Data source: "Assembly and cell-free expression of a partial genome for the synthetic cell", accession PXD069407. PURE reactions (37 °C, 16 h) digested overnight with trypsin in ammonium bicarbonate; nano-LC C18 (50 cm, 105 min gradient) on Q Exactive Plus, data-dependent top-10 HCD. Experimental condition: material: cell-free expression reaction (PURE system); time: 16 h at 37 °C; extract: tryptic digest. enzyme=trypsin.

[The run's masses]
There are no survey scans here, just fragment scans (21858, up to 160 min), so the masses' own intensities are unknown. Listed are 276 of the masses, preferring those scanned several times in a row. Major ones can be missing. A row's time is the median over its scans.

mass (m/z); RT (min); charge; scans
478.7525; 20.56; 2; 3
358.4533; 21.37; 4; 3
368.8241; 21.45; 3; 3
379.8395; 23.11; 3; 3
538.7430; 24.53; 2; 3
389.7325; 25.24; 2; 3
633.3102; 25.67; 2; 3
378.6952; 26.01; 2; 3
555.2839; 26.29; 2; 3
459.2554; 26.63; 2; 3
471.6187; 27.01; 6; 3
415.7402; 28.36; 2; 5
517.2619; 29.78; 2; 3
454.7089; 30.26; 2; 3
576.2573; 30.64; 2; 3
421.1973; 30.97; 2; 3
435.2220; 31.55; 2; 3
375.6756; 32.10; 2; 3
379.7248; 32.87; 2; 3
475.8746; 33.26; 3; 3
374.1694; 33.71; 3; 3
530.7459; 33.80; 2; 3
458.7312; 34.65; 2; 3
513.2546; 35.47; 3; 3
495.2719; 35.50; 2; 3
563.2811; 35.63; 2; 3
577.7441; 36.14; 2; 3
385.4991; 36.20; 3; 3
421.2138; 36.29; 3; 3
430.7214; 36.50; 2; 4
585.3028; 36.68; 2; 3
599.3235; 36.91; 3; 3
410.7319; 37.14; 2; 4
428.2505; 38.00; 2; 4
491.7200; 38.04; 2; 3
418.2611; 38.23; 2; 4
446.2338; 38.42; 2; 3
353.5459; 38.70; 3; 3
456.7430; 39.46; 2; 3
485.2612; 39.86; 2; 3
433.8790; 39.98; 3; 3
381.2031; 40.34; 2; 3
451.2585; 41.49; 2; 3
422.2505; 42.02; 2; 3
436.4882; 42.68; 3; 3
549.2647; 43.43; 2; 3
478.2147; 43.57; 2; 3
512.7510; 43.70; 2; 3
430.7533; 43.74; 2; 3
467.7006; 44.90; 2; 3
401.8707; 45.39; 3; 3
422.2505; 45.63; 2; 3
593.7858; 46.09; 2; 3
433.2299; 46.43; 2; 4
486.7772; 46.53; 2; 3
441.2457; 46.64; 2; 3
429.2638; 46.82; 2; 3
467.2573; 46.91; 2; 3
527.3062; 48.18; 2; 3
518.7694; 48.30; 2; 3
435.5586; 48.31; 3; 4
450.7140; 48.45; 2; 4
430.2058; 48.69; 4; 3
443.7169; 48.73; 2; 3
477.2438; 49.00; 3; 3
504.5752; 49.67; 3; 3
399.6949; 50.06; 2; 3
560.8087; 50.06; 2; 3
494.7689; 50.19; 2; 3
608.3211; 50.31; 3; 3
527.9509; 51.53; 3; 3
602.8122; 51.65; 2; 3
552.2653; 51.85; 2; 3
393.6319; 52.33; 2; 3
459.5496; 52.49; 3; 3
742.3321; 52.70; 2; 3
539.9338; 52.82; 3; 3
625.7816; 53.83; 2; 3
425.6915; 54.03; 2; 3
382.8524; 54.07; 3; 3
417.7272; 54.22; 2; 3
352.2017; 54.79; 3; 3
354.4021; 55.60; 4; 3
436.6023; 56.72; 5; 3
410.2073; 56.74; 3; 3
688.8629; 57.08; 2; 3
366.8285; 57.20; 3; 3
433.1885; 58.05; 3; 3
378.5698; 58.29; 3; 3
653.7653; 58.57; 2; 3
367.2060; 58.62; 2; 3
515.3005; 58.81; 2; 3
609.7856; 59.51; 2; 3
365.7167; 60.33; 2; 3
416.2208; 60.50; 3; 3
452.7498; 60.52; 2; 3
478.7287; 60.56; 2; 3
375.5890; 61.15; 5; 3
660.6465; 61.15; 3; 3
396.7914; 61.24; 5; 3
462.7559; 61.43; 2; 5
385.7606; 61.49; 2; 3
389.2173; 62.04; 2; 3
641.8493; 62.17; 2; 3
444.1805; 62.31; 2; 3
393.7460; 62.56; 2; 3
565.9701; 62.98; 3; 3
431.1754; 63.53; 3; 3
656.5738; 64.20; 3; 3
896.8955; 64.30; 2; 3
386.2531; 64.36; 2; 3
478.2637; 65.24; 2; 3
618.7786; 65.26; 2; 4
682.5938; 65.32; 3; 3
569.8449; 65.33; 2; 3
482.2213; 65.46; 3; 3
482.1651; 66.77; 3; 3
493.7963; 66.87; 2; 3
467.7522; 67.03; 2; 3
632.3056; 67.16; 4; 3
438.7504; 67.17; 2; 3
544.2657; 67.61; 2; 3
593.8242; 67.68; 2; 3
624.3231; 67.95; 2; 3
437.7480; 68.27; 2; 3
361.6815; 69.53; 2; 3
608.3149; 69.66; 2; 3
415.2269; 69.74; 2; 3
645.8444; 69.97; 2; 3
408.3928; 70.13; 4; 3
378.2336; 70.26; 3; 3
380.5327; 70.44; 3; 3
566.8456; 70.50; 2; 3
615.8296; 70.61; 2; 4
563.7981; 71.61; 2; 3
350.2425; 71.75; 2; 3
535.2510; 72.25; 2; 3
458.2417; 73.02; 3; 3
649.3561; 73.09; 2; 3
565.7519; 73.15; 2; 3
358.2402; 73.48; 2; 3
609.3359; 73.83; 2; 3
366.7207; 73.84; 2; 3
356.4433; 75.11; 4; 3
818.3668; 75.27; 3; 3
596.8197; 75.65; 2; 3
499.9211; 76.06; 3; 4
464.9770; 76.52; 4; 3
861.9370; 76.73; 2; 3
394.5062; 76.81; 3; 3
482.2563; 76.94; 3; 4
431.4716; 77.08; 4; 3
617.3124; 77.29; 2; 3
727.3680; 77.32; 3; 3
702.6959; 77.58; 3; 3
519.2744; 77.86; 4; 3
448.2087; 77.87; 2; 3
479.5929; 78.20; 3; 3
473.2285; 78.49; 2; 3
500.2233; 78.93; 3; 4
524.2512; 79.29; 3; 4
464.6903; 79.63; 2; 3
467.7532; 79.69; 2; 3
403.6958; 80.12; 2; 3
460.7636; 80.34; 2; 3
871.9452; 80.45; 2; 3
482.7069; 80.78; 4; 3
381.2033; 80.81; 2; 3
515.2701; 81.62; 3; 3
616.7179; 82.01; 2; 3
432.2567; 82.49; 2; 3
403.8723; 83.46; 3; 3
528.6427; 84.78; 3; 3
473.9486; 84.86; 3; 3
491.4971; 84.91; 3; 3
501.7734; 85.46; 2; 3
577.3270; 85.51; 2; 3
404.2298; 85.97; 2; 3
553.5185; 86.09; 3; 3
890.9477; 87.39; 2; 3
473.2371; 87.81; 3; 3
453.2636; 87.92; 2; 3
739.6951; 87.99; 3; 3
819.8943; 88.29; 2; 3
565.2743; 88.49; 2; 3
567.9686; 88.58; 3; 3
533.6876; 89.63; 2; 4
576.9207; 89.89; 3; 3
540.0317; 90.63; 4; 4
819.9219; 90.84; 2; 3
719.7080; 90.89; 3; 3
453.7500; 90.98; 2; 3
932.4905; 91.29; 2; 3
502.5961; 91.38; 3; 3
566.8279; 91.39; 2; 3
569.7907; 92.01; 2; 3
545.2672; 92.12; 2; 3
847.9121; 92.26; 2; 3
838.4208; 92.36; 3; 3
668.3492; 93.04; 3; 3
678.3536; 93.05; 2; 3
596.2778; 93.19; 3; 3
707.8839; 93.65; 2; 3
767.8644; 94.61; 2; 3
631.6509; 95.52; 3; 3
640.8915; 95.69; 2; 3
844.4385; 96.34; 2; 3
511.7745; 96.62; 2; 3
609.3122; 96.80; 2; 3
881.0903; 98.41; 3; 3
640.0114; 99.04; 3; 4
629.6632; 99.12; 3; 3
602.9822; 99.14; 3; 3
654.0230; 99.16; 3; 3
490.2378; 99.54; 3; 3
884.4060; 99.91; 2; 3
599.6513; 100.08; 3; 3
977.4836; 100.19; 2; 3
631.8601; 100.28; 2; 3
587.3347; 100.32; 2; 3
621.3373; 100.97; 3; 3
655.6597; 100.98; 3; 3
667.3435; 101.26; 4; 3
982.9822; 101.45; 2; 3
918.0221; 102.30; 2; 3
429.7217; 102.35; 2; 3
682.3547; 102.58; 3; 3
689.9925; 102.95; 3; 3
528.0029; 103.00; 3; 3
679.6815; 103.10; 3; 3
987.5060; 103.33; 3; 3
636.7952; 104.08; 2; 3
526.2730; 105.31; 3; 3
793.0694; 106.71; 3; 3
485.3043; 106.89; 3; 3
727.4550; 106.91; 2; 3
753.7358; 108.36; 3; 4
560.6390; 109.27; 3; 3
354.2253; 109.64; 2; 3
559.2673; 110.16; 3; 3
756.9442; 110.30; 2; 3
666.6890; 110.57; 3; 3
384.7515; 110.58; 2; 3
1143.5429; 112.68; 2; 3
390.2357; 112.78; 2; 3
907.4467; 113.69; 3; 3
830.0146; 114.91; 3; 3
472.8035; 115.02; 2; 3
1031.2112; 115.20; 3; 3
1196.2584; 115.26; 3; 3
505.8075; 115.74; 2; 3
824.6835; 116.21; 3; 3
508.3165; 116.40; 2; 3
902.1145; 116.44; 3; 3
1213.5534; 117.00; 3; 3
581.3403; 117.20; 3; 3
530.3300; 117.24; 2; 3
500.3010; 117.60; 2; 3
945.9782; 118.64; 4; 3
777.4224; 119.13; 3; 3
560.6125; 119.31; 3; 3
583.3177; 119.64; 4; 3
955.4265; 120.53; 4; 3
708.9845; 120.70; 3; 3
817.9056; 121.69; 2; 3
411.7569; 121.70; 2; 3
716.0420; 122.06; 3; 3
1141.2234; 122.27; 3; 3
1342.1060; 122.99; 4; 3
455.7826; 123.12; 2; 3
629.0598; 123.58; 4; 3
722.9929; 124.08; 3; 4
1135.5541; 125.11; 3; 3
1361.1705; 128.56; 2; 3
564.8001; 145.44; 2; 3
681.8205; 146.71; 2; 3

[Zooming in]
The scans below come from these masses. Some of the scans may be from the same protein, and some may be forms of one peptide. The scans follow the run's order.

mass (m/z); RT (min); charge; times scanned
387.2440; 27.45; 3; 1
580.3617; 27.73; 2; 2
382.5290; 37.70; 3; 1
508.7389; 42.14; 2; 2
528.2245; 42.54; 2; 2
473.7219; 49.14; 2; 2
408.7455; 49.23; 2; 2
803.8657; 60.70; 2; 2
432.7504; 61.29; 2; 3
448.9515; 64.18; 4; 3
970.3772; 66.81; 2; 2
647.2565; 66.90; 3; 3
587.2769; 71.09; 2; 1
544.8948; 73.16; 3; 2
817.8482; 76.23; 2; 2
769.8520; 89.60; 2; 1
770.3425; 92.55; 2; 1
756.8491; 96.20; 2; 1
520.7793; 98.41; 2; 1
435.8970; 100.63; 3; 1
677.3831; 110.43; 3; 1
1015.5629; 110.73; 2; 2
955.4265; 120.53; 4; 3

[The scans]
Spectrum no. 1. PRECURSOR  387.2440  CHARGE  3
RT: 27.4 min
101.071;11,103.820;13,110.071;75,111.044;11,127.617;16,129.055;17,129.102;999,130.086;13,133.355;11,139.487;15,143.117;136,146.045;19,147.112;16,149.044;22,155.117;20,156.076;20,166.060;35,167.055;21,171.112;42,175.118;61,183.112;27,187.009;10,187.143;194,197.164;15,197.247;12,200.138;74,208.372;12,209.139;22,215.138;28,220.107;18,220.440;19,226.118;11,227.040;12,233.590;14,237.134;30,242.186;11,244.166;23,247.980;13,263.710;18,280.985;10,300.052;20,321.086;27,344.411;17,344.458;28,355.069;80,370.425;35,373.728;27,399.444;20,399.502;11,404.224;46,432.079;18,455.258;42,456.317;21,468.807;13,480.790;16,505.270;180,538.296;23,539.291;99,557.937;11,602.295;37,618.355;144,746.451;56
Assignment: AKTIKITQTR 99%
Explained peaks:
101.071;11 (Imm-Q),103.820;13 (?),110.071;75 (?),111.044;11 (?),127.617;16 (?),129.055;17 (?),129.102;999 (?),130.086;13 (?),133.355;11 (?),139.487;15 (?),143.117;136 (?),146.045;19 (?),147.112;16 (?),149.044;22 (?),155.117;20 (?),156.076;20 (?),166.060;35 (?),167.055;21 (?),171.112;42 (?),175.118;61 (y1),183.112;27 (b2-NH3),187.009;10 (?),187.143;194 (?),197.164;15 (?),197.247;12 (?),200.138;74 (b2),208.372;12 (?),209.139;22 (?),215.138;28 (?),220.107;18 (?),220.440;19 (?),226.118;11 (?),227.040;12 (?),233.590;14 (?),237.134;30 (?),242.186;11 (?),244.166;23 (?),247.980;13 (?),263.710;18 (?),280.985;10 (?),300.052;20 (?),321.086;27 (?),344.411;17 (?),344.458;28 (?),355.069;80 (?),370.425;35 (?),373.728;27 (y6 2+),399.444;20 (?),399.502;11 (?),404.224;46 (y3),432.079;18 (?),455.258;42 (?),456.317;21 (internal TIKI),468.807;13 (?),480.790;16 (y8 2+),505.270;180 (y4),538.296;23 (?),539.291;99 (?),557.937;11 (?),602.295;37 (?),618.355;144 (y5),746.451;56 (y6)

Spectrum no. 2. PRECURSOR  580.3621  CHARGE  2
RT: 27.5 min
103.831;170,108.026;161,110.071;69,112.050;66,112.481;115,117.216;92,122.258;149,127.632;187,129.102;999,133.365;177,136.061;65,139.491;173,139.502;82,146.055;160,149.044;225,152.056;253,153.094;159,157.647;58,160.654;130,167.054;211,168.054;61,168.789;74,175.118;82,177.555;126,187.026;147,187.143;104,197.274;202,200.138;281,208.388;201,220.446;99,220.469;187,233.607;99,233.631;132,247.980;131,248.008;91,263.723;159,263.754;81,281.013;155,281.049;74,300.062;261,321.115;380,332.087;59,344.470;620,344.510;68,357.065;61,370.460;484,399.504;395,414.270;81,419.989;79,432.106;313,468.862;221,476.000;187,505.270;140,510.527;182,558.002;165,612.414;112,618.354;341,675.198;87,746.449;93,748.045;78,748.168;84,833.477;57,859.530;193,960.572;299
The same neutral mass as scan 1, in a different charge state and at about the same time. Shared peaks include scan 1's b2, y1, y4, y5 and y6.
Assignment: AKTIKITQTR 90%
Explained peaks:
103.831;170 (?),108.026;161 (?),110.071;69 (?),112.050;66 (?),112.481;115 (?),117.216;92 (?),122.258;149 (?),127.632;187 (?),129.102;999 (?),133.365;177 (?),136.061;65 (?),139.491;173 (?),139.502;82 (?),146.055;160 (?),149.044;225 (?),152.056;253 (?),153.094;159 (?),157.647;58 (?),160.654;130 (?),167.054;211 (?),168.054;61 (?),168.789;74 (?),175.118;82 (y1),177.555;126 (?),187.026;147 (?),187.143;104 (?),197.274;202 (?),200.138;281 (b2),208.388;201 (?),220.446;99 (?),220.469;187 (?),233.607;99 (?),233.631;132 (?),247.980;131 (?),248.008;91 (?),263.723;159 (?),263.754;81 (?),281.013;155 (?),281.049;74 (?),300.062;261 (?),321.115;380 (?),332.087;59 (?),344.470;620 (?),344.510;68 (?),357.065;61 (?),370.460;484 (?),399.504;395 (?),414.270;81 (b4),419.989;79 (?),432.106;313 (?),468.862;221 (?),476.000;187 (?),505.270;140 (y4),510.527;182 (?),558.002;165 (?),612.414;112 (?),618.354;341 (y5),675.198;87 (?),746.449;93 (y6),748.045;78 (?),748.168;84 (?),833.477;57 (?),859.530;193 (y7),960.572;299 (y8)

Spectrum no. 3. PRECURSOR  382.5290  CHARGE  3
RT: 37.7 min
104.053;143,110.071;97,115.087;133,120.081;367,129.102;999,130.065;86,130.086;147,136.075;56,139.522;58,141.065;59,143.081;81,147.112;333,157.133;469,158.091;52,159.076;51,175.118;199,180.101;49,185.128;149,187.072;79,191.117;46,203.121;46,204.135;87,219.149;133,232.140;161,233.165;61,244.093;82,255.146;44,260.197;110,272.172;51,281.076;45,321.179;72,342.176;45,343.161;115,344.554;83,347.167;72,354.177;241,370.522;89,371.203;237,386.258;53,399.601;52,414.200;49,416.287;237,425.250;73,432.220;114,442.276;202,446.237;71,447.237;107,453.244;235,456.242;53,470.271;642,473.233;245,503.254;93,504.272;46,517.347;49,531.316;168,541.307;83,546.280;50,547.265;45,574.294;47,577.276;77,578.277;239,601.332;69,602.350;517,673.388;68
Assignment: AKDWAAADAAR 90%
Explained peaks:
104.053;143 (?),110.071;97 (?),115.087;133 (?),120.081;367 (?),129.102;999 (?),130.065;86 (?),130.086;147 (?),136.075;56 (?),139.522;58 (?),141.065;59 (?),143.081;81 (?),147.112;333 (?),157.133;469 (?),158.091;52 (y1-NH3),159.076;51 (?),175.118;199 (y1),180.101;49 (?),185.128;149 (?),187.072;79 (?),191.117;46 (?),203.121;46 (?),204.135;87 (?),219.149;133 (?),232.140;161 (?),233.165;61 (?),244.093;82 (?),255.146;44 (?),260.197;110 (?),272.172;51 (?),281.076;45 (?),321.179;72 (?),342.176;45 (?),343.161;115 (?),344.554;83 (?),347.167;72 (?),354.177;241 (?),370.522;89 (?),371.203;237 (?),386.258;53 (?),399.601;52 (?),414.200;49 (?),416.287;237 (?),425.250;73 (?),432.220;114 (y4),442.276;202 (?),446.237;71 (?),447.237;107 (?),453.244;235 (?),456.242;53 (?),470.271;642 (?),473.233;245 (?),503.254;93 (y5),504.272;46 (?),517.347;49 (?),531.316;168 (?),541.307;83 (?),546.280;50 (?),547.265;45 (?),574.294;47 (y6),577.276;77 (?),578.277;239 (?),601.332;69 (?),602.350;517 (?),673.388;68 (?)

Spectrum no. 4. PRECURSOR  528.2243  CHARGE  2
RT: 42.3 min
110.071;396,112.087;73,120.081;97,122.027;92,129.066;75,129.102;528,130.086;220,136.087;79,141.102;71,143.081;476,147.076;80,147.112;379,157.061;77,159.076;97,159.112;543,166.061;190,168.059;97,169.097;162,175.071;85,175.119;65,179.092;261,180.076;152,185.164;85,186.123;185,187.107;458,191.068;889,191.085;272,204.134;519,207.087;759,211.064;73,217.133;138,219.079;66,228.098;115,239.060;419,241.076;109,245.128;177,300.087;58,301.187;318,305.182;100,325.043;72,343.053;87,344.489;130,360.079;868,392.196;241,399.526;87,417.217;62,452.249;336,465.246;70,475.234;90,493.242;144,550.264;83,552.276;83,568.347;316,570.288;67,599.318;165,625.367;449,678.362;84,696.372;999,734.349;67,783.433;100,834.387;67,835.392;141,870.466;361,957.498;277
Assignment: C(cys)HPFFTGK 90%
Explained peaks:
110.071;396 (Imm-H),112.087;73 (?),120.081;97 (Imm-F),122.027;92 (?),129.066;75 (?),129.102;528 (y1-H2O),130.086;220 (y1-NH3),136.087;79 (?),141.102;71 (?),143.081;476 (?),147.076;80 (?),147.112;379 (y1),157.061;77 (?),159.076;97 (?),159.112;543 (?),166.061;190 (?),168.059;97 (?),169.097;162 (?),175.071;85 (?),175.119;65 (?),179.092;261 (?),180.076;152 (?),185.164;85 (?),186.123;185 (y2-H2O),187.107;458 (y2-NH3),191.068;889 (?),191.085;272 (?),204.134;519 (y2),207.087;759 (?),211.064;73 (?),217.133;138 (?),219.079;66 (?),228.098;115 (?),239.060;419 (?),241.076;109 (?),245.128;177 (?),300.087;58 (?),301.187;318 (?),305.182;100 (y3),325.043;72 (?),343.053;87 (?),344.489;130 (?),360.079;868 (b2),392.196;241 (internal PFF),399.526;87 (?),417.217;62 (y7 2+),452.249;336 (y4),465.246;70 (?),475.234;90 (?),493.242;144 (internal PFFT),550.264;83 (internal PFFTG),552.276;83 (?),568.347;316 (?),570.288;67 (?),599.318;165 (y5),625.367;449 (?),678.362;84 (y6-H2O),696.372;999 (y6),734.349;67 (?),783.433;100 (?),834.387;67 (?),835.392;141 (?),870.466;361 (?),957.498;277 (?)

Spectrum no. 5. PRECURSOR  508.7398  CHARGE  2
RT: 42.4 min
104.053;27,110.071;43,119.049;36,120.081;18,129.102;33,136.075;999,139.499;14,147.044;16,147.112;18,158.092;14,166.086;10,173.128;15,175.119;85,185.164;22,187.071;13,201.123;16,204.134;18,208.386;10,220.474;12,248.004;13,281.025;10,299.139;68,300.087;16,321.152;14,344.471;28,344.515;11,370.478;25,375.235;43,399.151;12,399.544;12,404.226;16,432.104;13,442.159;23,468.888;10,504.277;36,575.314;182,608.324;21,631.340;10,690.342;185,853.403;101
Assignment: YYDAETVR 99%
Explained peaks:
104.053;27 (?),110.071;43 (?),119.049;36 (?),120.081;18 (?),129.102;33 (?),136.075;999 (Imm-Y),139.499;14 (?),147.044;16 (?),147.112;18 (?),158.092;14 (y1-NH3),166.086;10 (?),173.128;15 (internal TV-CO),175.119;85 (y1),185.164;22 (?),187.071;13 (internal DA),201.123;16 (internal TV),204.134;18 (?),208.386;10 (?),220.474;12 (?),248.004;13 (?),281.025;10 (?),299.139;68 (a2),300.087;16 (?),321.152;14 (?),344.471;28 (?),344.515;11 (?),370.478;25 (?),375.235;43 (y3),399.151;12 (?),399.544;12 (?),404.226;16 (?),432.104;13 (?),442.159;23 (b3),468.888;10 (?),504.277;36 (y4),575.314;182 (y5),608.324;21 (?),631.340;10 (?),690.342;185 (y6),853.403;101 (y7)

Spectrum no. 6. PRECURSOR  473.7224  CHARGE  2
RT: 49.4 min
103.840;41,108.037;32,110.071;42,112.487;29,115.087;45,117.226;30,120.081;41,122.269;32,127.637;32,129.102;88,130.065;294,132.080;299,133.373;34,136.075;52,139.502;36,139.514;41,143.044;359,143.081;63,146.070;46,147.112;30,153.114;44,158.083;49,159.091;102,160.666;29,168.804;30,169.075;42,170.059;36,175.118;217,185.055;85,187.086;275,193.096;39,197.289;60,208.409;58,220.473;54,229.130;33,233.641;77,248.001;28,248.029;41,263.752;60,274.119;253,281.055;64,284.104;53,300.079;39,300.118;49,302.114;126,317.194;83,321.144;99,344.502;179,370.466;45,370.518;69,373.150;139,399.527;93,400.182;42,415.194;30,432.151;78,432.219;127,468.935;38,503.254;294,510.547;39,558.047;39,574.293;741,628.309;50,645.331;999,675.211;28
Against scan 3, the neutral mass is about 199.13 Da lighter. The peaks in common include that scan's y1, y4, y5 and y6.
Assignment: DWAAADAAR 99%
Explained peaks:
103.840;41 (?),108.037;32 (?),110.071;42 (?),112.487;29 (?),115.087;45 (internal AA-CO),117.226;30 (?),120.081;41 (?),122.269;32 (?),127.637;32 (?),129.102;88 (?),130.065;294 (?),132.080;299 (?),133.373;34 (?),136.075;52 (?),139.502;36 (?),139.514;41 (?),143.044;359 (?),143.081;63 (internal AA),146.070;46 (?),147.112;30 (?),153.114;44 (?),158.083;49 (?),159.091;102 (Imm-W),160.666;29 (?),168.804;30 (?),169.075;42 (?),170.059;36 (?),175.118;217 (y1),185.055;85 (?),187.086;275 (?),193.096;39 (?),197.289;60 (?),208.409;58 (?),220.473;54 (?),229.130;33 (y2-NH3),233.641;77 (?),248.001;28 (?),248.029;41 (?),263.752;60 (?),274.119;253 (a2),281.055;64 (?),284.104;53 (b2-H2O),300.079;39 (?),300.118;49 (?),302.114;126 (b2),317.194;83 (y3),321.144;99 (?),344.502;179 (?),370.466;45 (?),370.518;69 (?),373.150;139 (b3),399.527;93 (?),400.182;42 (?),415.194;30 (y4-NH3),432.151;78 (?),432.219;127 (y4),468.935;38 (?),503.254;294 (y5),510.547;39 (?),558.047;39 (?),574.293;741 (y6),628.309;50 (y7-NH3),645.331;999 (y7),675.211;28 (?)

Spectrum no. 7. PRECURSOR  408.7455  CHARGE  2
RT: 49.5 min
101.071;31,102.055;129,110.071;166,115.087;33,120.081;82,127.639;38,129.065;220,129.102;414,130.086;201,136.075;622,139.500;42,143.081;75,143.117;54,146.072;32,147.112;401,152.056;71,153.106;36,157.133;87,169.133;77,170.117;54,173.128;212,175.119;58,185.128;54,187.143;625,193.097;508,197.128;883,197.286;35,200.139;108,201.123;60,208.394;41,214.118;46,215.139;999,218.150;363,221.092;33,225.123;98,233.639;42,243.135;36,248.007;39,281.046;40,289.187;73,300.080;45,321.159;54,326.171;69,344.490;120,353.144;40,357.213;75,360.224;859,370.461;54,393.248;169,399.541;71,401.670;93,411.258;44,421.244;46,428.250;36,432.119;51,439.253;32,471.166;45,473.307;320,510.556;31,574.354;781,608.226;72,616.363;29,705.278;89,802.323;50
Assignment: EITIAAAK 99%
Explained peaks:
101.071;31 (?),102.055;129 (a1),110.071;166 (?),115.087;33 (internal AA-CO),120.081;82 (?),127.639;38 (?),129.065;220 (?),129.102;414 (y1-H2O),130.086;201 (y1-NH3),136.075;622 (?),139.500;42 (?),143.081;75 (internal AA),143.117;54 (?),146.072;32 (?),147.112;401 (y1),152.056;71 (?),153.106;36 (?),157.133;87 (internal IA-CO),169.133;77 (?),170.117;54 (?),173.128;212 (?),175.119;58 (?),185.128;54 (internal IA),187.143;625 (?),193.097;508 (?),197.128;883 (?),197.286;35 (?),200.139;108 (y2-H2O),201.123;60 (y2-NH3),208.394;41 (?),214.118;46 (internal AAA),215.139;999 (a2),218.150;363 (y2),221.092;33 (?),225.123;98 (b2-H2O),233.639;42 (?),243.135;36 (b2),248.007;39 (?),281.046;40 (?),289.187;73 (y3),300.080;45 (?),321.159;54 (?),326.171;69 (b3-H2O),344.490;120 (?),353.144;40 (?),357.213;75 (internal TIAA),360.224;859 (y4),370.461;54 (?),393.248;169 (?),399.541;71 (?),401.670;93 (?),411.258;44 (?),421.244;46 (?),428.250;36 (?),432.119;51 (?),439.253;32 (b4-H2O),471.166;45 (?),473.307;320 (y5),510.556;31 (?),574.354;781 (y6),608.226;72 (?),616.363;29 (?),705.278;89 (?),802.323;50 (?)

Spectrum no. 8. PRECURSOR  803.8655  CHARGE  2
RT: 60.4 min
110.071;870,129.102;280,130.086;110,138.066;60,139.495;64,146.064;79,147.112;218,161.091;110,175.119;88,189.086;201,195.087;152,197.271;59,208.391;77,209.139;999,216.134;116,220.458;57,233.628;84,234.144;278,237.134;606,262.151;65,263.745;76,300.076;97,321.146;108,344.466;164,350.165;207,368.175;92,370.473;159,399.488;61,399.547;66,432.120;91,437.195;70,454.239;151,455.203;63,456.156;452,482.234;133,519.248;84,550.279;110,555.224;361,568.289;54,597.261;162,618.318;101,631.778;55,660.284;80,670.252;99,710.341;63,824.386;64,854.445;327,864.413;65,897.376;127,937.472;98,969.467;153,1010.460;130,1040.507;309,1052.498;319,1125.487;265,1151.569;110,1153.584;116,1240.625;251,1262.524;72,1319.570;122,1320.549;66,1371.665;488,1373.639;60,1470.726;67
Assignment: STVGHDLNLDVC(cys)SK 90%
Explained peaks:
110.071;870 (Imm-H),129.102;280 (y1-H2O),130.086;110 (y1-NH3),138.066;60 (?),139.495;64 (?),146.064;79 (?),147.112;218 (y1),161.091;110 (a2),175.119;88 (?),189.086;201 (b2),195.087;152 (internal GH),197.271;59 (?),208.391;77 (?),209.139;999 (?),216.134;116 (y2-H2O),220.458;57 (?),233.628;84 (?),234.144;278 (y2),237.134;606 (?),262.151;65 (?),263.745;76 (?),300.076;97 (?),321.146;108 (?),344.466;164 (?),350.165;207 (?),368.175;92 (?),370.473;159 (?),399.488;61 (?),399.547;66 (?),432.120;91 (?),437.195;70 (?),454.239;151 (a5),455.203;63 (?),456.156;452 (y3),482.234;133 (b5),519.248;84 (?),550.279;110 (?),555.224;361 (y4),568.289;54 (?),597.261;162 (b6),618.318;101 (?),631.778;55 (y10 2+),660.284;80 (y11 2+),670.252;99 (y5),710.341;63 (b7),824.386;64 (b8),854.445;327 (?),864.413;65 (?),897.376;127 (y7),937.472;98 (b9),969.467;153 (?),1010.460;130 (y8),1040.507;309 (?),1052.498;319 (b10),1125.487;265 (y9),1151.569;110 (b11),1153.584;116 (?),1240.625;251 (?),1262.524;72 (?),1319.570;122 (y11),1320.549;66 (?),1371.665;488 (?),1373.639;60 (?),1470.726;67 (?)

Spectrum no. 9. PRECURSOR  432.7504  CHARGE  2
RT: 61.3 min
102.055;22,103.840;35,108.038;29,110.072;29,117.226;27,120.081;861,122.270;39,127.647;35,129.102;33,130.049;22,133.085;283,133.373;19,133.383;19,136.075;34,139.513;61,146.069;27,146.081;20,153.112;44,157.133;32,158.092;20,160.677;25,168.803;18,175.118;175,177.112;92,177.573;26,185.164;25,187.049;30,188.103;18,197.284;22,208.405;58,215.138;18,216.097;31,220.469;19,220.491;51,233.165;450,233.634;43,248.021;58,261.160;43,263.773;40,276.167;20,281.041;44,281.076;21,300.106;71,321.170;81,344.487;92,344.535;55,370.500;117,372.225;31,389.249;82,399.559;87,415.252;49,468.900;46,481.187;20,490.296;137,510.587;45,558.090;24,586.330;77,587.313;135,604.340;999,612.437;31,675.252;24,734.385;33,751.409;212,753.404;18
Assignment: IFNTLTR 99%
Explained peaks:
102.055;22 (?),103.840;35 (?),108.038;29 (?),110.072;29 (?),117.226;27 (?),120.081;861 (Imm-F),122.270;39 (?),127.647;35 (?),129.102;33 (?),130.049;22 (?),133.085;283 (?),133.373;19 (?),133.383;19 (?),136.075;34 (?),139.513;61 (?),146.069;27 (?),146.081;20 (?),153.112;44 (?),157.133;32 (?),158.092;20 (y1-NH3),160.677;25 (?),168.803;18 (?),175.118;175 (y1),177.112;92 (?),177.573;26 (?),185.164;25 (?),187.049;30 (?),188.103;18 (internal NT-CO),197.284;22 (?),208.405;58 (?),215.138;18 (internal TL),216.097;31 (internal NT),220.469;19 (?),220.491;51 (?),233.165;450 (a2),233.634;43 (?),248.021;58 (?),261.160;43 (b2),263.773;40 (?),276.167;20 (y2),281.041;44 (?),281.076;21 (?),300.106;71 (?),321.170;81 (?),344.487;92 (?),344.535;55 (?),370.500;117 (?),372.225;31 (y3-NH3),389.249;82 (y3),399.559;87 (?),415.252;49 (?),468.900;46 (?),481.187;20 (?),490.296;137 (y4),510.587;45 (?),558.090;24 (?),586.330;77 (y5-H2O),587.313;135 (y5-NH3),604.340;999 (y5),612.437;31 (?),675.252;24 (?),734.385;33 (y6-NH3),751.409;212 (y6),753.404;18 (?)

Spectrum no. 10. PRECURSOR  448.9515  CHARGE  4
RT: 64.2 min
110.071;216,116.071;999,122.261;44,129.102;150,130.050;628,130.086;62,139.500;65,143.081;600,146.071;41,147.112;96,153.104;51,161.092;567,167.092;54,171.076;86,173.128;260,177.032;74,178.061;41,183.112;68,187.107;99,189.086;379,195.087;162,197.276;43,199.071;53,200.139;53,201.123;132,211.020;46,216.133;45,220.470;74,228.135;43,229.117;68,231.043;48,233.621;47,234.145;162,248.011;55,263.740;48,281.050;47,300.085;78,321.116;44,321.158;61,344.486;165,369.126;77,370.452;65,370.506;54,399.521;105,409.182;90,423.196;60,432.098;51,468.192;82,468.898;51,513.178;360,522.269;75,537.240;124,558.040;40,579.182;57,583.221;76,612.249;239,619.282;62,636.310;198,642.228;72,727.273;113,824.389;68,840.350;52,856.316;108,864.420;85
Assignment: STVGHDLNLDVC(gsh)SK 40%
Explained peaks:
110.071;216 (Imm-H),116.071;999 (?),122.261;44 (?),129.102;150 (y1-H2O),130.050;628 (?),130.086;62 (y1-NH3),139.500;65 (?),143.081;600 (?),146.071;41 (?),147.112;96 (y1),153.104;51 (?),161.092;567 (a2),167.092;54 (?),171.076;86 (b2-H2O),173.128;260 (?),177.032;74 (?),178.061;41 (?),183.112;68 (?),187.107;99 (?),189.086;379 (b2),195.087;162 (?),197.276;43 (?),199.071;53 (?),200.139;53 (?),201.123;132 (?),211.020;46 (?),216.133;45 (y2-H2O),220.470;74 (?),228.135;43 (?),229.117;68 (?),231.043;48 (?),233.621;47 (?),234.145;162 (y2),248.011;55 (?),263.740;48 (?),281.050;47 (?),300.085;78 (?),321.116;44 (?),321.158;61 (?),344.486;165 (?),369.126;77 (?),370.452;65 (?),370.506;54 (?),399.521;105 (?),409.182;90 (internal VGHD),423.196;60 (internal GHDL),432.098;51 (?),468.192;82 (?),468.898;51 (?),513.178;360 (?),522.269;75 (?),537.240;124 (?),558.040;40 (?),579.182;57 (?),583.221;76 (?),612.249;239 (?),619.282;62 (?),636.310;198 (?),642.228;72 (y3),727.273;113 (?),824.389;68 (b8),840.350;52 (?),856.316;108 (y5),864.420;85 (?)

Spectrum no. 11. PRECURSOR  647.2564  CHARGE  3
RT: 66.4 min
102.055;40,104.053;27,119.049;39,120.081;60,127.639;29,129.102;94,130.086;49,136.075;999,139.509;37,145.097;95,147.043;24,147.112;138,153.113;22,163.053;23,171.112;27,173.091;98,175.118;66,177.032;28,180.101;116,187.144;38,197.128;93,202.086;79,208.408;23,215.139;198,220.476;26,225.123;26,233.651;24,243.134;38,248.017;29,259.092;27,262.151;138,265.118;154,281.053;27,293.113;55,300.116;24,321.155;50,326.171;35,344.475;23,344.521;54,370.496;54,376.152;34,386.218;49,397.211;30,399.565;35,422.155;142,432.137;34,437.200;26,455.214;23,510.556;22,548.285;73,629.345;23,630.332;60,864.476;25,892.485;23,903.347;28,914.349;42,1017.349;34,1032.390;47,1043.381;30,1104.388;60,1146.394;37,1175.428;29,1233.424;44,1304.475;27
Assignment: YEEITASCSC(gsh)GNVMK 85%
Explained peaks:
102.055;40 (Imm-E),104.053;27 (Imm-M),119.049;39 (?),120.081;60 (?),127.639;29 (?),129.102;94 (y1-H2O),130.086;49 (y1-NH3),136.075;999 (Imm-Y),139.509;37 (?),145.097;95 (internal TA-CO),147.043;24 (?),147.112;138 (y1),153.113;22 (?),163.053;23 (?),171.112;27 (?),173.091;98 (internal TA),175.118;66 (?),177.032;28 (?),180.101;116 (?),187.144;38 (internal IT-CO),197.128;93 (internal IT-H2O),202.086;79 (?),208.408;23 (?),215.139;198 (internal IT),220.476;26 (?),225.123;26 (internal EI-H2O),233.651;24 (?),243.134;38 (internal EI),248.017;29 (?),259.092;27 (internal EE),262.151;138 (?),265.118;154 (a2),281.053;27 (?),293.113;55 (b2),300.116;24 (?),321.155;50 (?),326.171;35 (?),344.475;23 (?),344.521;54 (?),370.496;54 (?),376.152;34 (?),386.218;49 (?),397.211;30 (?),399.565;35 (?),422.155;142 (b3),432.137;34 (?),437.200;26 (?),455.214;23 (?),510.556;22 (?),548.285;73 (y5),629.345;23 (?),630.332;60 (?),864.476;25 (?),892.485;23 (?),903.347;28 (?),914.349;42 (?),1017.349;34 (?),1032.390;47 (?),1043.381;30 (y7),1104.388;60 (?),1146.394;37 (y8),1175.428;29 (?),1233.424;44 (y9),1304.475;27 (y10)

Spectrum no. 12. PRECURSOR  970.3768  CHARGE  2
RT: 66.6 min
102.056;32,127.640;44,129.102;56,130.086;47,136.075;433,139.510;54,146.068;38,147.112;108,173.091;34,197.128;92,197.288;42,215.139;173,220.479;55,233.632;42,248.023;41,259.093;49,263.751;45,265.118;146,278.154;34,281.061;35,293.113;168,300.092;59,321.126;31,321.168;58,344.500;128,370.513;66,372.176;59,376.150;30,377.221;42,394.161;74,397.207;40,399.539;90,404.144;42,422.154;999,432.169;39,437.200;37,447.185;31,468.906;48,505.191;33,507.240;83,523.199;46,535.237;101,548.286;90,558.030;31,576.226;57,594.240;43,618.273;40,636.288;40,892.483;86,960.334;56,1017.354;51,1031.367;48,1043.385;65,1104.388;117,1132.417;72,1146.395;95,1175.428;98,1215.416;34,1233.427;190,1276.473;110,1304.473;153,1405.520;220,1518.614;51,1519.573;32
The same neutral mass as scan 11, at another charge and at about the same time. Recurring here: that scan's b2, b3, y1, y5, y7, y8, y9 and y10.
Assignment: YEEITASCSC(gsh)GNVMK 90%
Explained peaks:
102.056;32 (Imm-E),127.640;44 (?),129.102;56 (y1-H2O),130.086;47 (y1-NH3),136.075;433 (Imm-Y),139.510;54 (?),146.068;38 (?),147.112;108 (y1),173.091;34 (internal TA),197.128;92 (internal IT-H2O),197.288;42 (?),215.139;173 (internal IT),220.479;55 (?),233.632;42 (?),248.023;41 (?),259.093;49 (internal EE),263.751;45 (?),265.118;146 (a2),278.154;34 (y2),281.061;35 (?),293.113;168 (b2),300.092;59 (?),321.126;31 (?),321.168;58 (?),344.500;128 (?),370.513;66 (?),372.176;59 (internal EEI),376.150;30 (?),377.221;42 (y3),394.161;74 (a3),397.207;40 (?),399.539;90 (?),404.144;42 (b3-H2O),422.154;999 (b3),432.169;39 (?),437.200;37 (?),447.185;31 (?),468.906;48 (?),505.191;33 (?),507.240;83 (?),523.199;46 (?),535.237;101 (b4),548.286;90 (y5),558.030;31 (?),576.226;57 (?),594.240;43 (?),618.273;40 (b5-H2O),636.288;40 (b5),892.483;86 (?),960.334;56 (?),1017.354;51 (?),1031.367;48 (?),1043.385;65 (y7),1104.388;117 (?),1132.417;72 (?),1146.395;95 (y8),1175.428;98 (?),1215.416;34 (y9-H2O),1233.427;190 (y9),1276.473;110 (?),1304.473;153 (y10),1405.520;220 (y11),1518.614;51 (y12),1519.573;32 (?)

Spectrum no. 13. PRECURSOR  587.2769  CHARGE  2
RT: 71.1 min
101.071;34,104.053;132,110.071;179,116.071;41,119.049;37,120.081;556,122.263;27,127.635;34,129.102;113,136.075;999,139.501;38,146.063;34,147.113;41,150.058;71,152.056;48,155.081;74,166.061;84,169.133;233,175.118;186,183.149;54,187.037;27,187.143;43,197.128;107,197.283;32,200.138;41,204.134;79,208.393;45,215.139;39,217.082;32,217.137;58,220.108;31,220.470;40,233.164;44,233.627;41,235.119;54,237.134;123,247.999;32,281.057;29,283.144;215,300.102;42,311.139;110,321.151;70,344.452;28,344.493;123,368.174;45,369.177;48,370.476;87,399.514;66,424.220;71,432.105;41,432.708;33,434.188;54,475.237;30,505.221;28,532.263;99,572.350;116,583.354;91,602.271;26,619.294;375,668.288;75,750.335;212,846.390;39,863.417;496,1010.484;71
Assignment: YFLMSGHYR 99%
Explained peaks:
101.071;34 (?),104.053;132 (Imm-M),110.071;179 (Imm-H),116.071;41 (?),119.049;37 (?),120.081;556 (Imm-F),122.263;27 (?),127.635;34 (?),129.102;113 (?),136.075;999 (Imm-Y),139.501;38 (?),146.063;34 (?),147.113;41 (?),150.058;71 (?),152.056;48 (?),155.081;74 (?),166.061;84 (?),169.133;233 (?),175.118;186 (y1),183.149;54 (?),187.037;27 (?),187.143;43 (?),197.128;107 (?),197.283;32 (?),200.138;41 (?),204.134;79 (?),208.393;45 (?),215.139;39 (?),217.082;32 (?),217.137;58 (?),220.108;31 (?),220.470;40 (?),233.164;44 (?),233.627;41 (?),235.119;54 (?),237.134;123 (?),247.999;32 (?),281.057;29 (?),283.144;215 (a2),300.102;42 (?),311.139;110 (b2),321.151;70 (y2-NH3),344.452;28 (?),344.493;123 (?),368.174;45 (?),369.177;48 (?),370.476;87 (?),399.514;66 (?),424.220;71 (b3),432.105;41 (?),432.708;33 (?),434.188;54 (?),475.237;30 (y3),505.221;28 (?),532.263;99 (y4),572.350;116 (?),583.354;91 (?),602.271;26 (y5-NH3),619.294;375 (y5),668.288;75 (?),750.335;212 (y6),846.390;39 (y7-NH3),863.417;496 (y7),1010.484;71 (y8)

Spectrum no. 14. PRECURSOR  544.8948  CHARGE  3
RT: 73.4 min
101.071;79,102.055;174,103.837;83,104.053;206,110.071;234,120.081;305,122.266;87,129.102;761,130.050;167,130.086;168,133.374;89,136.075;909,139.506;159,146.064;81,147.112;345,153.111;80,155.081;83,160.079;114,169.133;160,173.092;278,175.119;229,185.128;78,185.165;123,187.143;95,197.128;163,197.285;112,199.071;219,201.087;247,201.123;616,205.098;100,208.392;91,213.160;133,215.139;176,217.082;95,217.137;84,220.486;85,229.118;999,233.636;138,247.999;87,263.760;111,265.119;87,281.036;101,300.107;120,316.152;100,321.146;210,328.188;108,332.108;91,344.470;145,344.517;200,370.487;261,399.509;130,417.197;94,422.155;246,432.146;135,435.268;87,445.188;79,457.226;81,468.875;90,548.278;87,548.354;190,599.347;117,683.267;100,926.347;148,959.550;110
Assignment: none found

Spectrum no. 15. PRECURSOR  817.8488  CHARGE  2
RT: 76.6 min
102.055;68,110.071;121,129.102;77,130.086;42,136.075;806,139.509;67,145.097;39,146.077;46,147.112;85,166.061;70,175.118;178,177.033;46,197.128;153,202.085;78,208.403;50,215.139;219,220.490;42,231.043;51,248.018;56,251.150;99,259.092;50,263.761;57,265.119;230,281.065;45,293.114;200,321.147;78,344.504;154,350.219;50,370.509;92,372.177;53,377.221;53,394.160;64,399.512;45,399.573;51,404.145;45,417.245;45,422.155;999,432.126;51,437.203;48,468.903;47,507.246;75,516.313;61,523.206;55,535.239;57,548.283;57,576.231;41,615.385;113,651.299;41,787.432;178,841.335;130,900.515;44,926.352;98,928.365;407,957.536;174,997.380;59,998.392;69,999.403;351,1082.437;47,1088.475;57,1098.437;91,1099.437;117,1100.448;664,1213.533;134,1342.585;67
Relative to scan 12, this peptide measures about 305.06 Da lighter. The peaks in common include that scan's b2, b3, b4, y1, y3 and y5. Moved by the same mass: scan 12's y8 to 841.335, y9 to 928.365, y10 to 999.403, y11 to 1100.448, y12 to 1213.533.
Assignment: YEEITASCSCGNVMK 99%
Explained peaks:
102.055;68 (Imm-E),110.071;121 (?),129.102;77 (y1-H2O),130.086;42 (y1-NH3),136.075;806 (Imm-Y),139.509;67 (?),145.097;39 (?),146.077;46 (?),147.112;85 (y1),166.061;70 (?),175.118;178 (?),177.033;46 (?),197.128;153 (internal IT-H2O),202.085;78 (?),208.403;50 (?),215.139;219 (internal IT),220.490;42 (?),231.043;51 (?),248.018;56 (?),251.150;99 (?),259.092;50 (internal EE),263.761;57 (?),265.119;230 (a2),281.065;45 (?),293.114;200 (b2),321.147;78 (?),344.504;154 (?),350.219;50 (?),370.509;92 (?),372.177;53 (internal EEI),377.221;53 (y3),394.160;64 (a3),399.512;45 (?),399.573;51 (?),404.145;45 (b3-H2O),417.245;45 (?),422.155;999 (b3),432.126;51 (?),437.203;48 (?),468.903;47 (?),507.246;75 (a4),516.313;61 (?),523.206;55 (?),535.239;57 (b4),548.283;57 (y5),576.231;41 (?),615.385;113 (?),651.299;41 (y6),787.432;178 (?),841.335;130 (y8),900.515;44 (?),926.352;98 (?),928.365;407 (y9),957.536;174 (?),997.380;59 (?),998.392;69 (?),999.403;351 (y10),1082.437;47 (y11-H2O),1088.475;57 (?),1098.437;91 (?),1099.437;117 (?),1100.448;664 (y11),1213.533;134 (y12),1342.585;67 (y13)

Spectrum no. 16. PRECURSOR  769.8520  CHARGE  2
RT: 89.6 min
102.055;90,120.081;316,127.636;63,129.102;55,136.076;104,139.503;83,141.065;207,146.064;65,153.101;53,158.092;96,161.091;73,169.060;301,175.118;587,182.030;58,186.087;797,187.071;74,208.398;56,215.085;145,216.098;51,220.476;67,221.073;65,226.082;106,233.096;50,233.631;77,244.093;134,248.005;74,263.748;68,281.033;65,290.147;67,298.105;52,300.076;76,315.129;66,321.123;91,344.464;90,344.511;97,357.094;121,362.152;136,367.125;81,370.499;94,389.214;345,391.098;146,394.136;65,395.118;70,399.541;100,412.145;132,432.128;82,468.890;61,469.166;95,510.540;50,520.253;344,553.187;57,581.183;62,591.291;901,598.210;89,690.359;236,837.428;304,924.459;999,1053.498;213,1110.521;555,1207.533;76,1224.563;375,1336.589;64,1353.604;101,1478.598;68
Assignment: ANENGESFVAMVDR 99%
Explained peaks:
102.055;90 (Imm-E),120.081;316 (Imm-F),127.636;63 (?),129.102;55 (?),136.076;104 (?),139.503;83 (?),141.065;207 (?),146.064;65 (?),153.101;53 (?),158.092;96 (a2),161.091;73 (?),169.060;301 (b2-NH3),175.118;587 (y1),182.030;58 (?),186.087;797 (b2),187.071;74 (internal GE),208.398;56 (?),215.085;145 (?),216.098;51 (internal NE-CO),220.476;67 (?),221.073;65 (?),226.082;106 (internal NE-H2O),233.096;50 (?),233.631;77 (?),244.093;134 (internal NE),248.005;74 (?),263.748;68 (?),281.033;65 (?),290.147;67 (y2),298.105;52 (b3-NH3),300.076;76 (?),315.129;66 (b3),321.123;91 (?),344.464;90 (?),344.511;97 (?),357.094;121 (?),362.152;136 (?),367.125;81 (?),370.499;94 (?),389.214;345 (y3),391.098;146 (?),394.136;65 (?),395.118;70 (?),399.541;100 (?),412.145;132 (b4-NH3),432.128;82 (?),468.890;61 (?),469.166;95 (b5-NH3),510.540;50 (?),520.253;344 (y4),553.187;57 (?),581.183;62 (?),591.291;901 (y5),598.210;89 (b6-NH3),690.359;236 (y6),837.428;304 (y7),924.459;999 (y8),1053.498;213 (y9),1110.521;555 (y10),1207.533;76 (y11-NH3),1224.563;375 (y11),1336.589;64 (y12-NH3),1353.604;101 (y12),1478.598;68 (?)

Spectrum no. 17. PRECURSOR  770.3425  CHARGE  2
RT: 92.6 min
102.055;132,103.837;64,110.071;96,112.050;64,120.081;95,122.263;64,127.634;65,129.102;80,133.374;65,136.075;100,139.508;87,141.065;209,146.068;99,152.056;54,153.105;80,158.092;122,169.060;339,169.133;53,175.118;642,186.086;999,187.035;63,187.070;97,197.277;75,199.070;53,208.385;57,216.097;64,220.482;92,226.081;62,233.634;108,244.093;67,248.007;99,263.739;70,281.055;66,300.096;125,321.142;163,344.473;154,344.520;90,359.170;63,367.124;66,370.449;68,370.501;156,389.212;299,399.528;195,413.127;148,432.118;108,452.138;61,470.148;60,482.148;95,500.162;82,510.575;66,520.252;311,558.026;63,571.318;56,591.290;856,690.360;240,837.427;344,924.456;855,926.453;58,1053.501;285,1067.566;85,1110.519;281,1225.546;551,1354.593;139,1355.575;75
Against scan 16, this peptide measures about 0.98 Da heavier. Shared peaks include that scan's y3, y4, y5, y6, y7, y8, y9 and y10. Shifted by that mass: that scan's y11 to 1225.546, y12 to 1354.593.
Assignment: ANEN(deam)GESFVAMVDR 99%
Explained peaks:
102.055;132 (Imm-E),103.837;64 (?),110.071;96 (?),112.050;64 (?),120.081;95 (Imm-F),122.263;64 (?),127.634;65 (?),129.102;80 (?),133.374;65 (?),136.075;100 (?),139.508;87 (?),141.065;209 (?),146.068;99 (?),152.056;54 (?),153.105;80 (?),158.092;122 (a2),169.060;339 (b2-NH3),169.133;53 (?),175.118;642 (y1),186.086;999 (b2),187.035;63 (?),187.070;97 (internal GE),197.277;75 (?),199.070;53 (?),208.385;57 (?),216.097;64 (internal NE-CO),220.482;92 (?),226.081;62 (internal NE-H2O),233.634;108 (?),244.093;67 (internal NE),248.007;99 (?),263.739;70 (?),281.055;66 (?),300.096;125 (?),321.142;163 (?),344.473;154 (?),344.520;90 (?),359.170;63 (?),367.124;66 (?),370.449;68 (?),370.501;156 (?),389.212;299 (y3),399.528;195 (?),413.127;148 (b4-NH3),432.118;108 (?),452.138;61 (?),470.148;60 (b5-NH3),482.148;95 (?),500.162;82 (?),510.575;66 (?),520.252;311 (y4),558.026;63 (?),571.318;56 (?),591.290;856 (y5),690.360;240 (y6),837.427;344 (y7),924.456;855 (y8),926.453;58 (?),1053.501;285 (y9),1067.566;85 (?),1110.519;281 (y10),1225.546;551 (y11),1354.593;139 (y12),1355.575;75 (?)

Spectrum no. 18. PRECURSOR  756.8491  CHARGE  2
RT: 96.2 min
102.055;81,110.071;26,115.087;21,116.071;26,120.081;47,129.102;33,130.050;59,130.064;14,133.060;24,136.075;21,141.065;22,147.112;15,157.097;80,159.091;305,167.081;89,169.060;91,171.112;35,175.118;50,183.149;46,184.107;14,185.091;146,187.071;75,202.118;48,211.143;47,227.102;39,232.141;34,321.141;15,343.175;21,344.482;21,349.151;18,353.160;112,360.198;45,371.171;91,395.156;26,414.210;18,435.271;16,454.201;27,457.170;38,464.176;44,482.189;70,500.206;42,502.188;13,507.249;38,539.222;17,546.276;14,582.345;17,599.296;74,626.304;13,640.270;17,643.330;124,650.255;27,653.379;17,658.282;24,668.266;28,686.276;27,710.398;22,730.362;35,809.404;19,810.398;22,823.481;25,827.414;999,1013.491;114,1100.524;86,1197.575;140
Assignment: EGEPSWPSPWGAGR 99%
Explained peaks:
102.055;81 (a1),110.071;26 (?),115.087;21 (?),116.071;26 (?),120.081;47 (?),129.102;33 (?),130.050;59 (?),130.064;14 (?),133.060;24 (?),136.075;21 (?),141.065;22 (?),147.112;15 (?),157.097;80 (internal PS-CO),159.091;305 (Imm-W),167.081;89 (internal PS-H2O),169.060;91 (b2-H2O),171.112;35 (?),175.118;50 (y1),183.149;46 (?),184.107;14 (?),185.091;146 (internal PS),187.071;75 (b2),202.118;48 (?),211.143;47 (?),227.102;39 (internal EP),232.141;34 (y2),321.141;15 (?),343.175;21 (y4-NH3),344.482;21 (?),349.151;18 (?),353.160;112 (internal PSW-H2O),360.198;45 (y4),371.171;91 (internal PSW),395.156;26 (b4-H2O),414.210;18 (y8 2+),435.271;16 (?),454.201;27 (?),457.170;38 (?),464.176;44 (?),482.189;70 (b5-H2O),500.206;42 (?),502.188;13 (?),507.249;38 (y9 2+),539.222;17 (?),546.276;14 (y5),582.345;17 (?),599.296;74 (y11 2+),626.304;13 (y6-NH3),640.270;17 (?),643.330;124 (y6),650.255;27 (?),653.379;17 (?),658.282;24 (a6),668.266;28 (b6-H2O),686.276;27 (b6),710.398;22 (?),730.362;35 (y7),809.404;19 (y8-H2O),810.398;22 (?),823.481;25 (?),827.414;999 (y8),1013.491;114 (y9),1100.524;86 (y10),1197.575;140 (y11)

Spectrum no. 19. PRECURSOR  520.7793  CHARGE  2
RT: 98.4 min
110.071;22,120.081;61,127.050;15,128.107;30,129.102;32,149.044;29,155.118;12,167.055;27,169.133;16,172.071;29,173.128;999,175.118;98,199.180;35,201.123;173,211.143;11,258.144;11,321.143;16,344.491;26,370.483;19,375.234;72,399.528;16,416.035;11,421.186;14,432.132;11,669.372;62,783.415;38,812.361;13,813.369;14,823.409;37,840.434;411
Assignment: SLGNFFTVR 99%
Explained peaks:
110.071;22 (?),120.081;61 (Imm-F),127.050;15 (?),128.107;30 (?),129.102;32 (?),149.044;29 (?),155.118;12 (?),167.055;27 (?),169.133;16 (?),172.071;29 (internal GN),173.128;999 (a2),175.118;98 (y1),199.180;35 (?),201.123;173 (b2),211.143;11 (?),258.144;11 (b3),321.143;16 (?),344.491;26 (?),370.483;19 (?),375.234;72 (y3),399.528;16 (?),416.035;11 (?),421.186;14 (?),432.132;11 (?),669.372;62 (y5),783.415;38 (y6),812.361;13 (?),813.369;14 (?),823.409;37 (y7-NH3),840.434;411 (y7)

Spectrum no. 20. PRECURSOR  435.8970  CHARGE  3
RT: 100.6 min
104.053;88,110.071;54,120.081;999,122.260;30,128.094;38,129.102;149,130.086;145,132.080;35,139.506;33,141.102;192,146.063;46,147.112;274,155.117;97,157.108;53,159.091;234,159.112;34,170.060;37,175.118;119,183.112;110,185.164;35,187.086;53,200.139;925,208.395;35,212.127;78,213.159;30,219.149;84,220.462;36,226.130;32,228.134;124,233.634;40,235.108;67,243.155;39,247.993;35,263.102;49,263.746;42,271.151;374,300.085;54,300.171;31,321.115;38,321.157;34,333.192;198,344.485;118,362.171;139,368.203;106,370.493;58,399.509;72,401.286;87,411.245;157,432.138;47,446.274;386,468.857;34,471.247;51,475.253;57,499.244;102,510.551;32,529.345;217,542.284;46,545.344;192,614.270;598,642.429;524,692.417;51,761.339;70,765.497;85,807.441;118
Assignment: RNPMDFVLWK 99%
Explained peaks:
104.053;88 (Imm-M),110.071;54 (?),120.081;999 (Imm-F),122.260;30 (?),128.094;38 (?),129.102;149 (y1-H2O),130.086;145 (y1-NH3),132.080;35 (?),139.506;33 (?),141.102;192 (?),146.063;46 (?),147.112;274 (y1),155.117;97 (?),157.108;53 (?),159.091;234 (Imm-W),159.112;34 (?),170.060;37 (?),175.118;119 (?),183.112;110 (?),185.164;35 (internal VL-CO),187.086;53 (?),200.139;925 (?),208.395;35 (?),212.127;78 (?),213.159;30 (internal VL),219.149;84 (?),220.462;36 (?),226.130;32 (?),228.134;124 (?),233.634;40 (?),235.108;67 (internal DF-CO),243.155;39 (a2),247.993;35 (?),263.102;49 (internal DF),263.746;42 (?),271.151;374 (b2),300.085;54 (?),300.171;31 (internal LW),321.115;38 (?),321.157;34 (?),333.192;198 (y2),344.485;118 (?),362.171;139 (internal DFV),368.203;106 (b3),370.493;58 (?),399.509;72 (?),401.286;87 (?),411.245;157 (?),432.138;47 (?),446.274;386 (y3),468.857;34 (?),471.247;51 (a4),475.253;57 (internal DFVL),499.244;102 (b4),510.551;32 (?),529.345;217 (?),542.284;46 (?),545.344;192 (y4),614.270;598 (b5),642.429;524 (?),692.417;51 (y5),761.339;70 (b6),765.497;85 (?),807.441;118 (y6)

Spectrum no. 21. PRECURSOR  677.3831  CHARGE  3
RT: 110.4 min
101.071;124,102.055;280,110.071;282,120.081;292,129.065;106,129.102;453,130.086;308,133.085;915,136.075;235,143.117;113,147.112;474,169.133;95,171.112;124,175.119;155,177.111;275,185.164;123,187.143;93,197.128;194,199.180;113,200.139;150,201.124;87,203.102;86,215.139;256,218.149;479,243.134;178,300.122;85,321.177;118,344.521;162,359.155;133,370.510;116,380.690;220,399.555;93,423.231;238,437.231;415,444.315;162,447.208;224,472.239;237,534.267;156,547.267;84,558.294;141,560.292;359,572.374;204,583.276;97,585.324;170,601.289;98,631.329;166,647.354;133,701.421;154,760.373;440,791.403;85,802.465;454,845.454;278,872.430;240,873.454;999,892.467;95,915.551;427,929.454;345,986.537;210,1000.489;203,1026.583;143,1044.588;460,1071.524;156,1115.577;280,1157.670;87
Assignment: ATHHIAEIIELTEQLIAK 99%
Explained peaks:
101.071;124 (Imm-Q),102.055;280 (Imm-E),110.071;282 (Imm-H),120.081;292 (?),129.065;106 (?),129.102;453 (y1-H2O),130.086;308 (y1-NH3),133.085;915 (?),136.075;235 (?),143.117;113 (?),147.112;474 (y1),169.133;95 (?),171.112;124 (?),175.119;155 (?),177.111;275 (?),185.164;123 (?),187.143;93 (internal LT-CO),197.128;194 (internal LT-H2O),199.180;113 (?),200.139;150 (y2-H2O),201.124;87 (y2-NH3),203.102;86 (?),215.139;256 (internal LT),218.149;479 (y2),243.134;178 (internal EI),300.122;85 (?),321.177;118 (?),344.521;162 (?),359.155;133 (internal TEQ),370.510;116 (?),380.690;220 (b7 2+),399.555;93 (?),423.231;238 (?),437.231;415 (b8 2+),444.315;162 (y4),447.208;224 (b4),472.239;237 (internal LTEQ),534.267;156 (?),547.267;84 (?),558.294;141 (b10 2+),560.292;359 (b5),572.374;204 (y5),583.276;97 (?),585.324;170 (?),601.289;98 (?),631.329;166 (b6),647.354;133 (?),701.421;154 (y6),760.373;440 (b7),791.403;85 (?),802.465;454 (y7),845.454;278 (a8),872.430;240 (?),873.454;999 (b8),892.467;95 (?),915.551;427 (y8),929.454;345 (?),986.537;210 (b9),1000.489;203 (?),1026.583;143 (y9-H2O),1044.588;460 (y9),1071.524;156 (?),1115.577;280 (b10),1157.670;87 (y10)

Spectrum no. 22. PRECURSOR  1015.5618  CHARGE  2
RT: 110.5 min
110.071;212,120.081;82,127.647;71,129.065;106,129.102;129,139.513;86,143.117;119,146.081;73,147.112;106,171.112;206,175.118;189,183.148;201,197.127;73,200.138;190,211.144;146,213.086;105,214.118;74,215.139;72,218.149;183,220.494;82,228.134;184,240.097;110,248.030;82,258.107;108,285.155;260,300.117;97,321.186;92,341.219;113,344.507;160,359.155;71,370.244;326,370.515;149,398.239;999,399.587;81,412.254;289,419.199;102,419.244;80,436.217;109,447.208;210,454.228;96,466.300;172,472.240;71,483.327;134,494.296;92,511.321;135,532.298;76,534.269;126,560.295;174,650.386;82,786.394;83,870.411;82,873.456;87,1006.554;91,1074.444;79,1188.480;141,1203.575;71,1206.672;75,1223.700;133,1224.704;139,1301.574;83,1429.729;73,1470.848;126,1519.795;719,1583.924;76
Same neutral mass as scan 21, in a different charge state and at about the same time. Shared peaks include scan 21's b4, b5, b8, y1 and y2.
Assignment: ATHHIAEIIELTEQLIAK 90%
Explained peaks:
110.071;212 (Imm-H),120.081;82 (?),127.647;71 (?),129.065;106 (?),129.102;129 (y1-H2O),139.513;86 (?),143.117;119 (?),146.081;73 (?),147.112;106 (y1),171.112;206 (?),175.118;189 (?),183.148;201 (?),197.127;73 (?),200.138;190 (y2-H2O),211.144;146 (?),213.086;105 (?),214.118;74 (?),215.139;72 (?),218.149;183 (y2),220.494;82 (?),228.134;184 (?),240.097;110 (?),248.030;82 (?),258.107;108 (?),285.155;260 (?),300.117;97 (?),321.186;92 (?),341.219;113 (?),344.507;160 (?),359.155;71 (?),370.244;326 (?),370.515;149 (?),398.239;999 (?),399.587;81 (?),412.254;289 (?),419.199;102 (?),419.244;80 (?),436.217;109 (?),447.208;210 (b4),454.228;96 (?),466.300;172 (?),472.240;71 (?),483.327;134 (?),494.296;92 (?),511.321;135 (?),532.298;76 (a5),534.269;126 (?),560.295;174 (b5),650.386;82 (?),786.394;83 (?),870.411;82 (?),873.456;87 (b8),1006.554;91 (p-H2O 2+),1074.444;79 (?),1188.480;141 (?),1203.575;71 (?),1206.672;75 (?),1223.700;133 (?),1224.704;139 (?),1301.574;83 (?),1429.729;73 (?),1470.848;126 (y13),1519.795;719 (?),1583.924;76 (y14)

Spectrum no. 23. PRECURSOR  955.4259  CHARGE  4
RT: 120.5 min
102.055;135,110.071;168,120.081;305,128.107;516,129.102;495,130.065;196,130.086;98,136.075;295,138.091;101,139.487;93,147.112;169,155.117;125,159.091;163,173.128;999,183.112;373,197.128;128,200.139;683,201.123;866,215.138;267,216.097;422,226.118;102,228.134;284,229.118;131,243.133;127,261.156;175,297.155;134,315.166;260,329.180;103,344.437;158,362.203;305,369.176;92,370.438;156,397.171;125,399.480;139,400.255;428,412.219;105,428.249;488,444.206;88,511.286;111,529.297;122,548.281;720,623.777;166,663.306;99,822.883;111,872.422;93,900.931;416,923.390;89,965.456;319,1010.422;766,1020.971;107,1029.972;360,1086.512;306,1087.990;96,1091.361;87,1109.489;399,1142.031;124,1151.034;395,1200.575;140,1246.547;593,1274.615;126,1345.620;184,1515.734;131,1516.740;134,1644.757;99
Assignment: unassigned

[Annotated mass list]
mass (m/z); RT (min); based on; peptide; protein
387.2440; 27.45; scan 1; AKTIKITQTR; rpmD
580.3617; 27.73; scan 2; AKTIKITQTR; rpmD
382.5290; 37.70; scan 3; AKDWAAADAAR; cysS
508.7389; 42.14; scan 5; YYDAETVR; cysS
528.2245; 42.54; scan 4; C(cys)HPFFTGK; rpmE
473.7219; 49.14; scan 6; DWAAADAAR; cysS
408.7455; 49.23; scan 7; EITIAAAK; hupB
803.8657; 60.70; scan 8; STVGHDLNLDVC(cys)SK; rpmE
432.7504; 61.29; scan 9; IFNTLTR; cysS
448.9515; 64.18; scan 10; STVGHDLNLDVC(gsh)SK (only a guess); rpmE, if the peptide is right
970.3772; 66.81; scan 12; YEEITASCSC(gsh)GNVMK; rpmE
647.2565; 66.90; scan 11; YEEITASCSC(gsh)GNVMK; rpmE
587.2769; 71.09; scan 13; YFLMSGHYR; cysS
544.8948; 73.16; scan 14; unlabelled; -
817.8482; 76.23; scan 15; YEEITASCSCGNVMK; rpmE
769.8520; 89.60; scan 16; ANENGESFVAMVDR; cysS
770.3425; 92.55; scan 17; ANEN(deam)GESFVAMVDR; cysS
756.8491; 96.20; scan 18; EGEPSWPSPWGAGR; cysS
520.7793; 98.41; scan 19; SLGNFFTVR; cysS
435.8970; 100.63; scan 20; RNPMDFVLWK; cysS
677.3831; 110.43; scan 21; ATHHIAEIIELTEQLIAK; cysS
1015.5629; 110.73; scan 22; ATHHIAEIIELTEQLIAK; cysS
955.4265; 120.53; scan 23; unlabelled; -

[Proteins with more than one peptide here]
- Scans 3, 5, 6, 9, 13, 16, 17, 18, 19, 20, 21 and 22: 10 peptides of Cysteine--tRNA ligase (cysS, P21888, Escherichia coli). These scans cover residues 4-10, 78-91, 114-131, 176-185, 189-202, 270-278, 283-299 and 429-439 of its 461 residues.
- Scans 4, 8, 11, 12 and 15: 3 peptides of Large ribosomal subunit protein bL31 (rpmE, P0A7N0, Escherichia coli). These scans cover residues 9-23 and 26-47 of its 70 residues. Scan 10 may belong here too.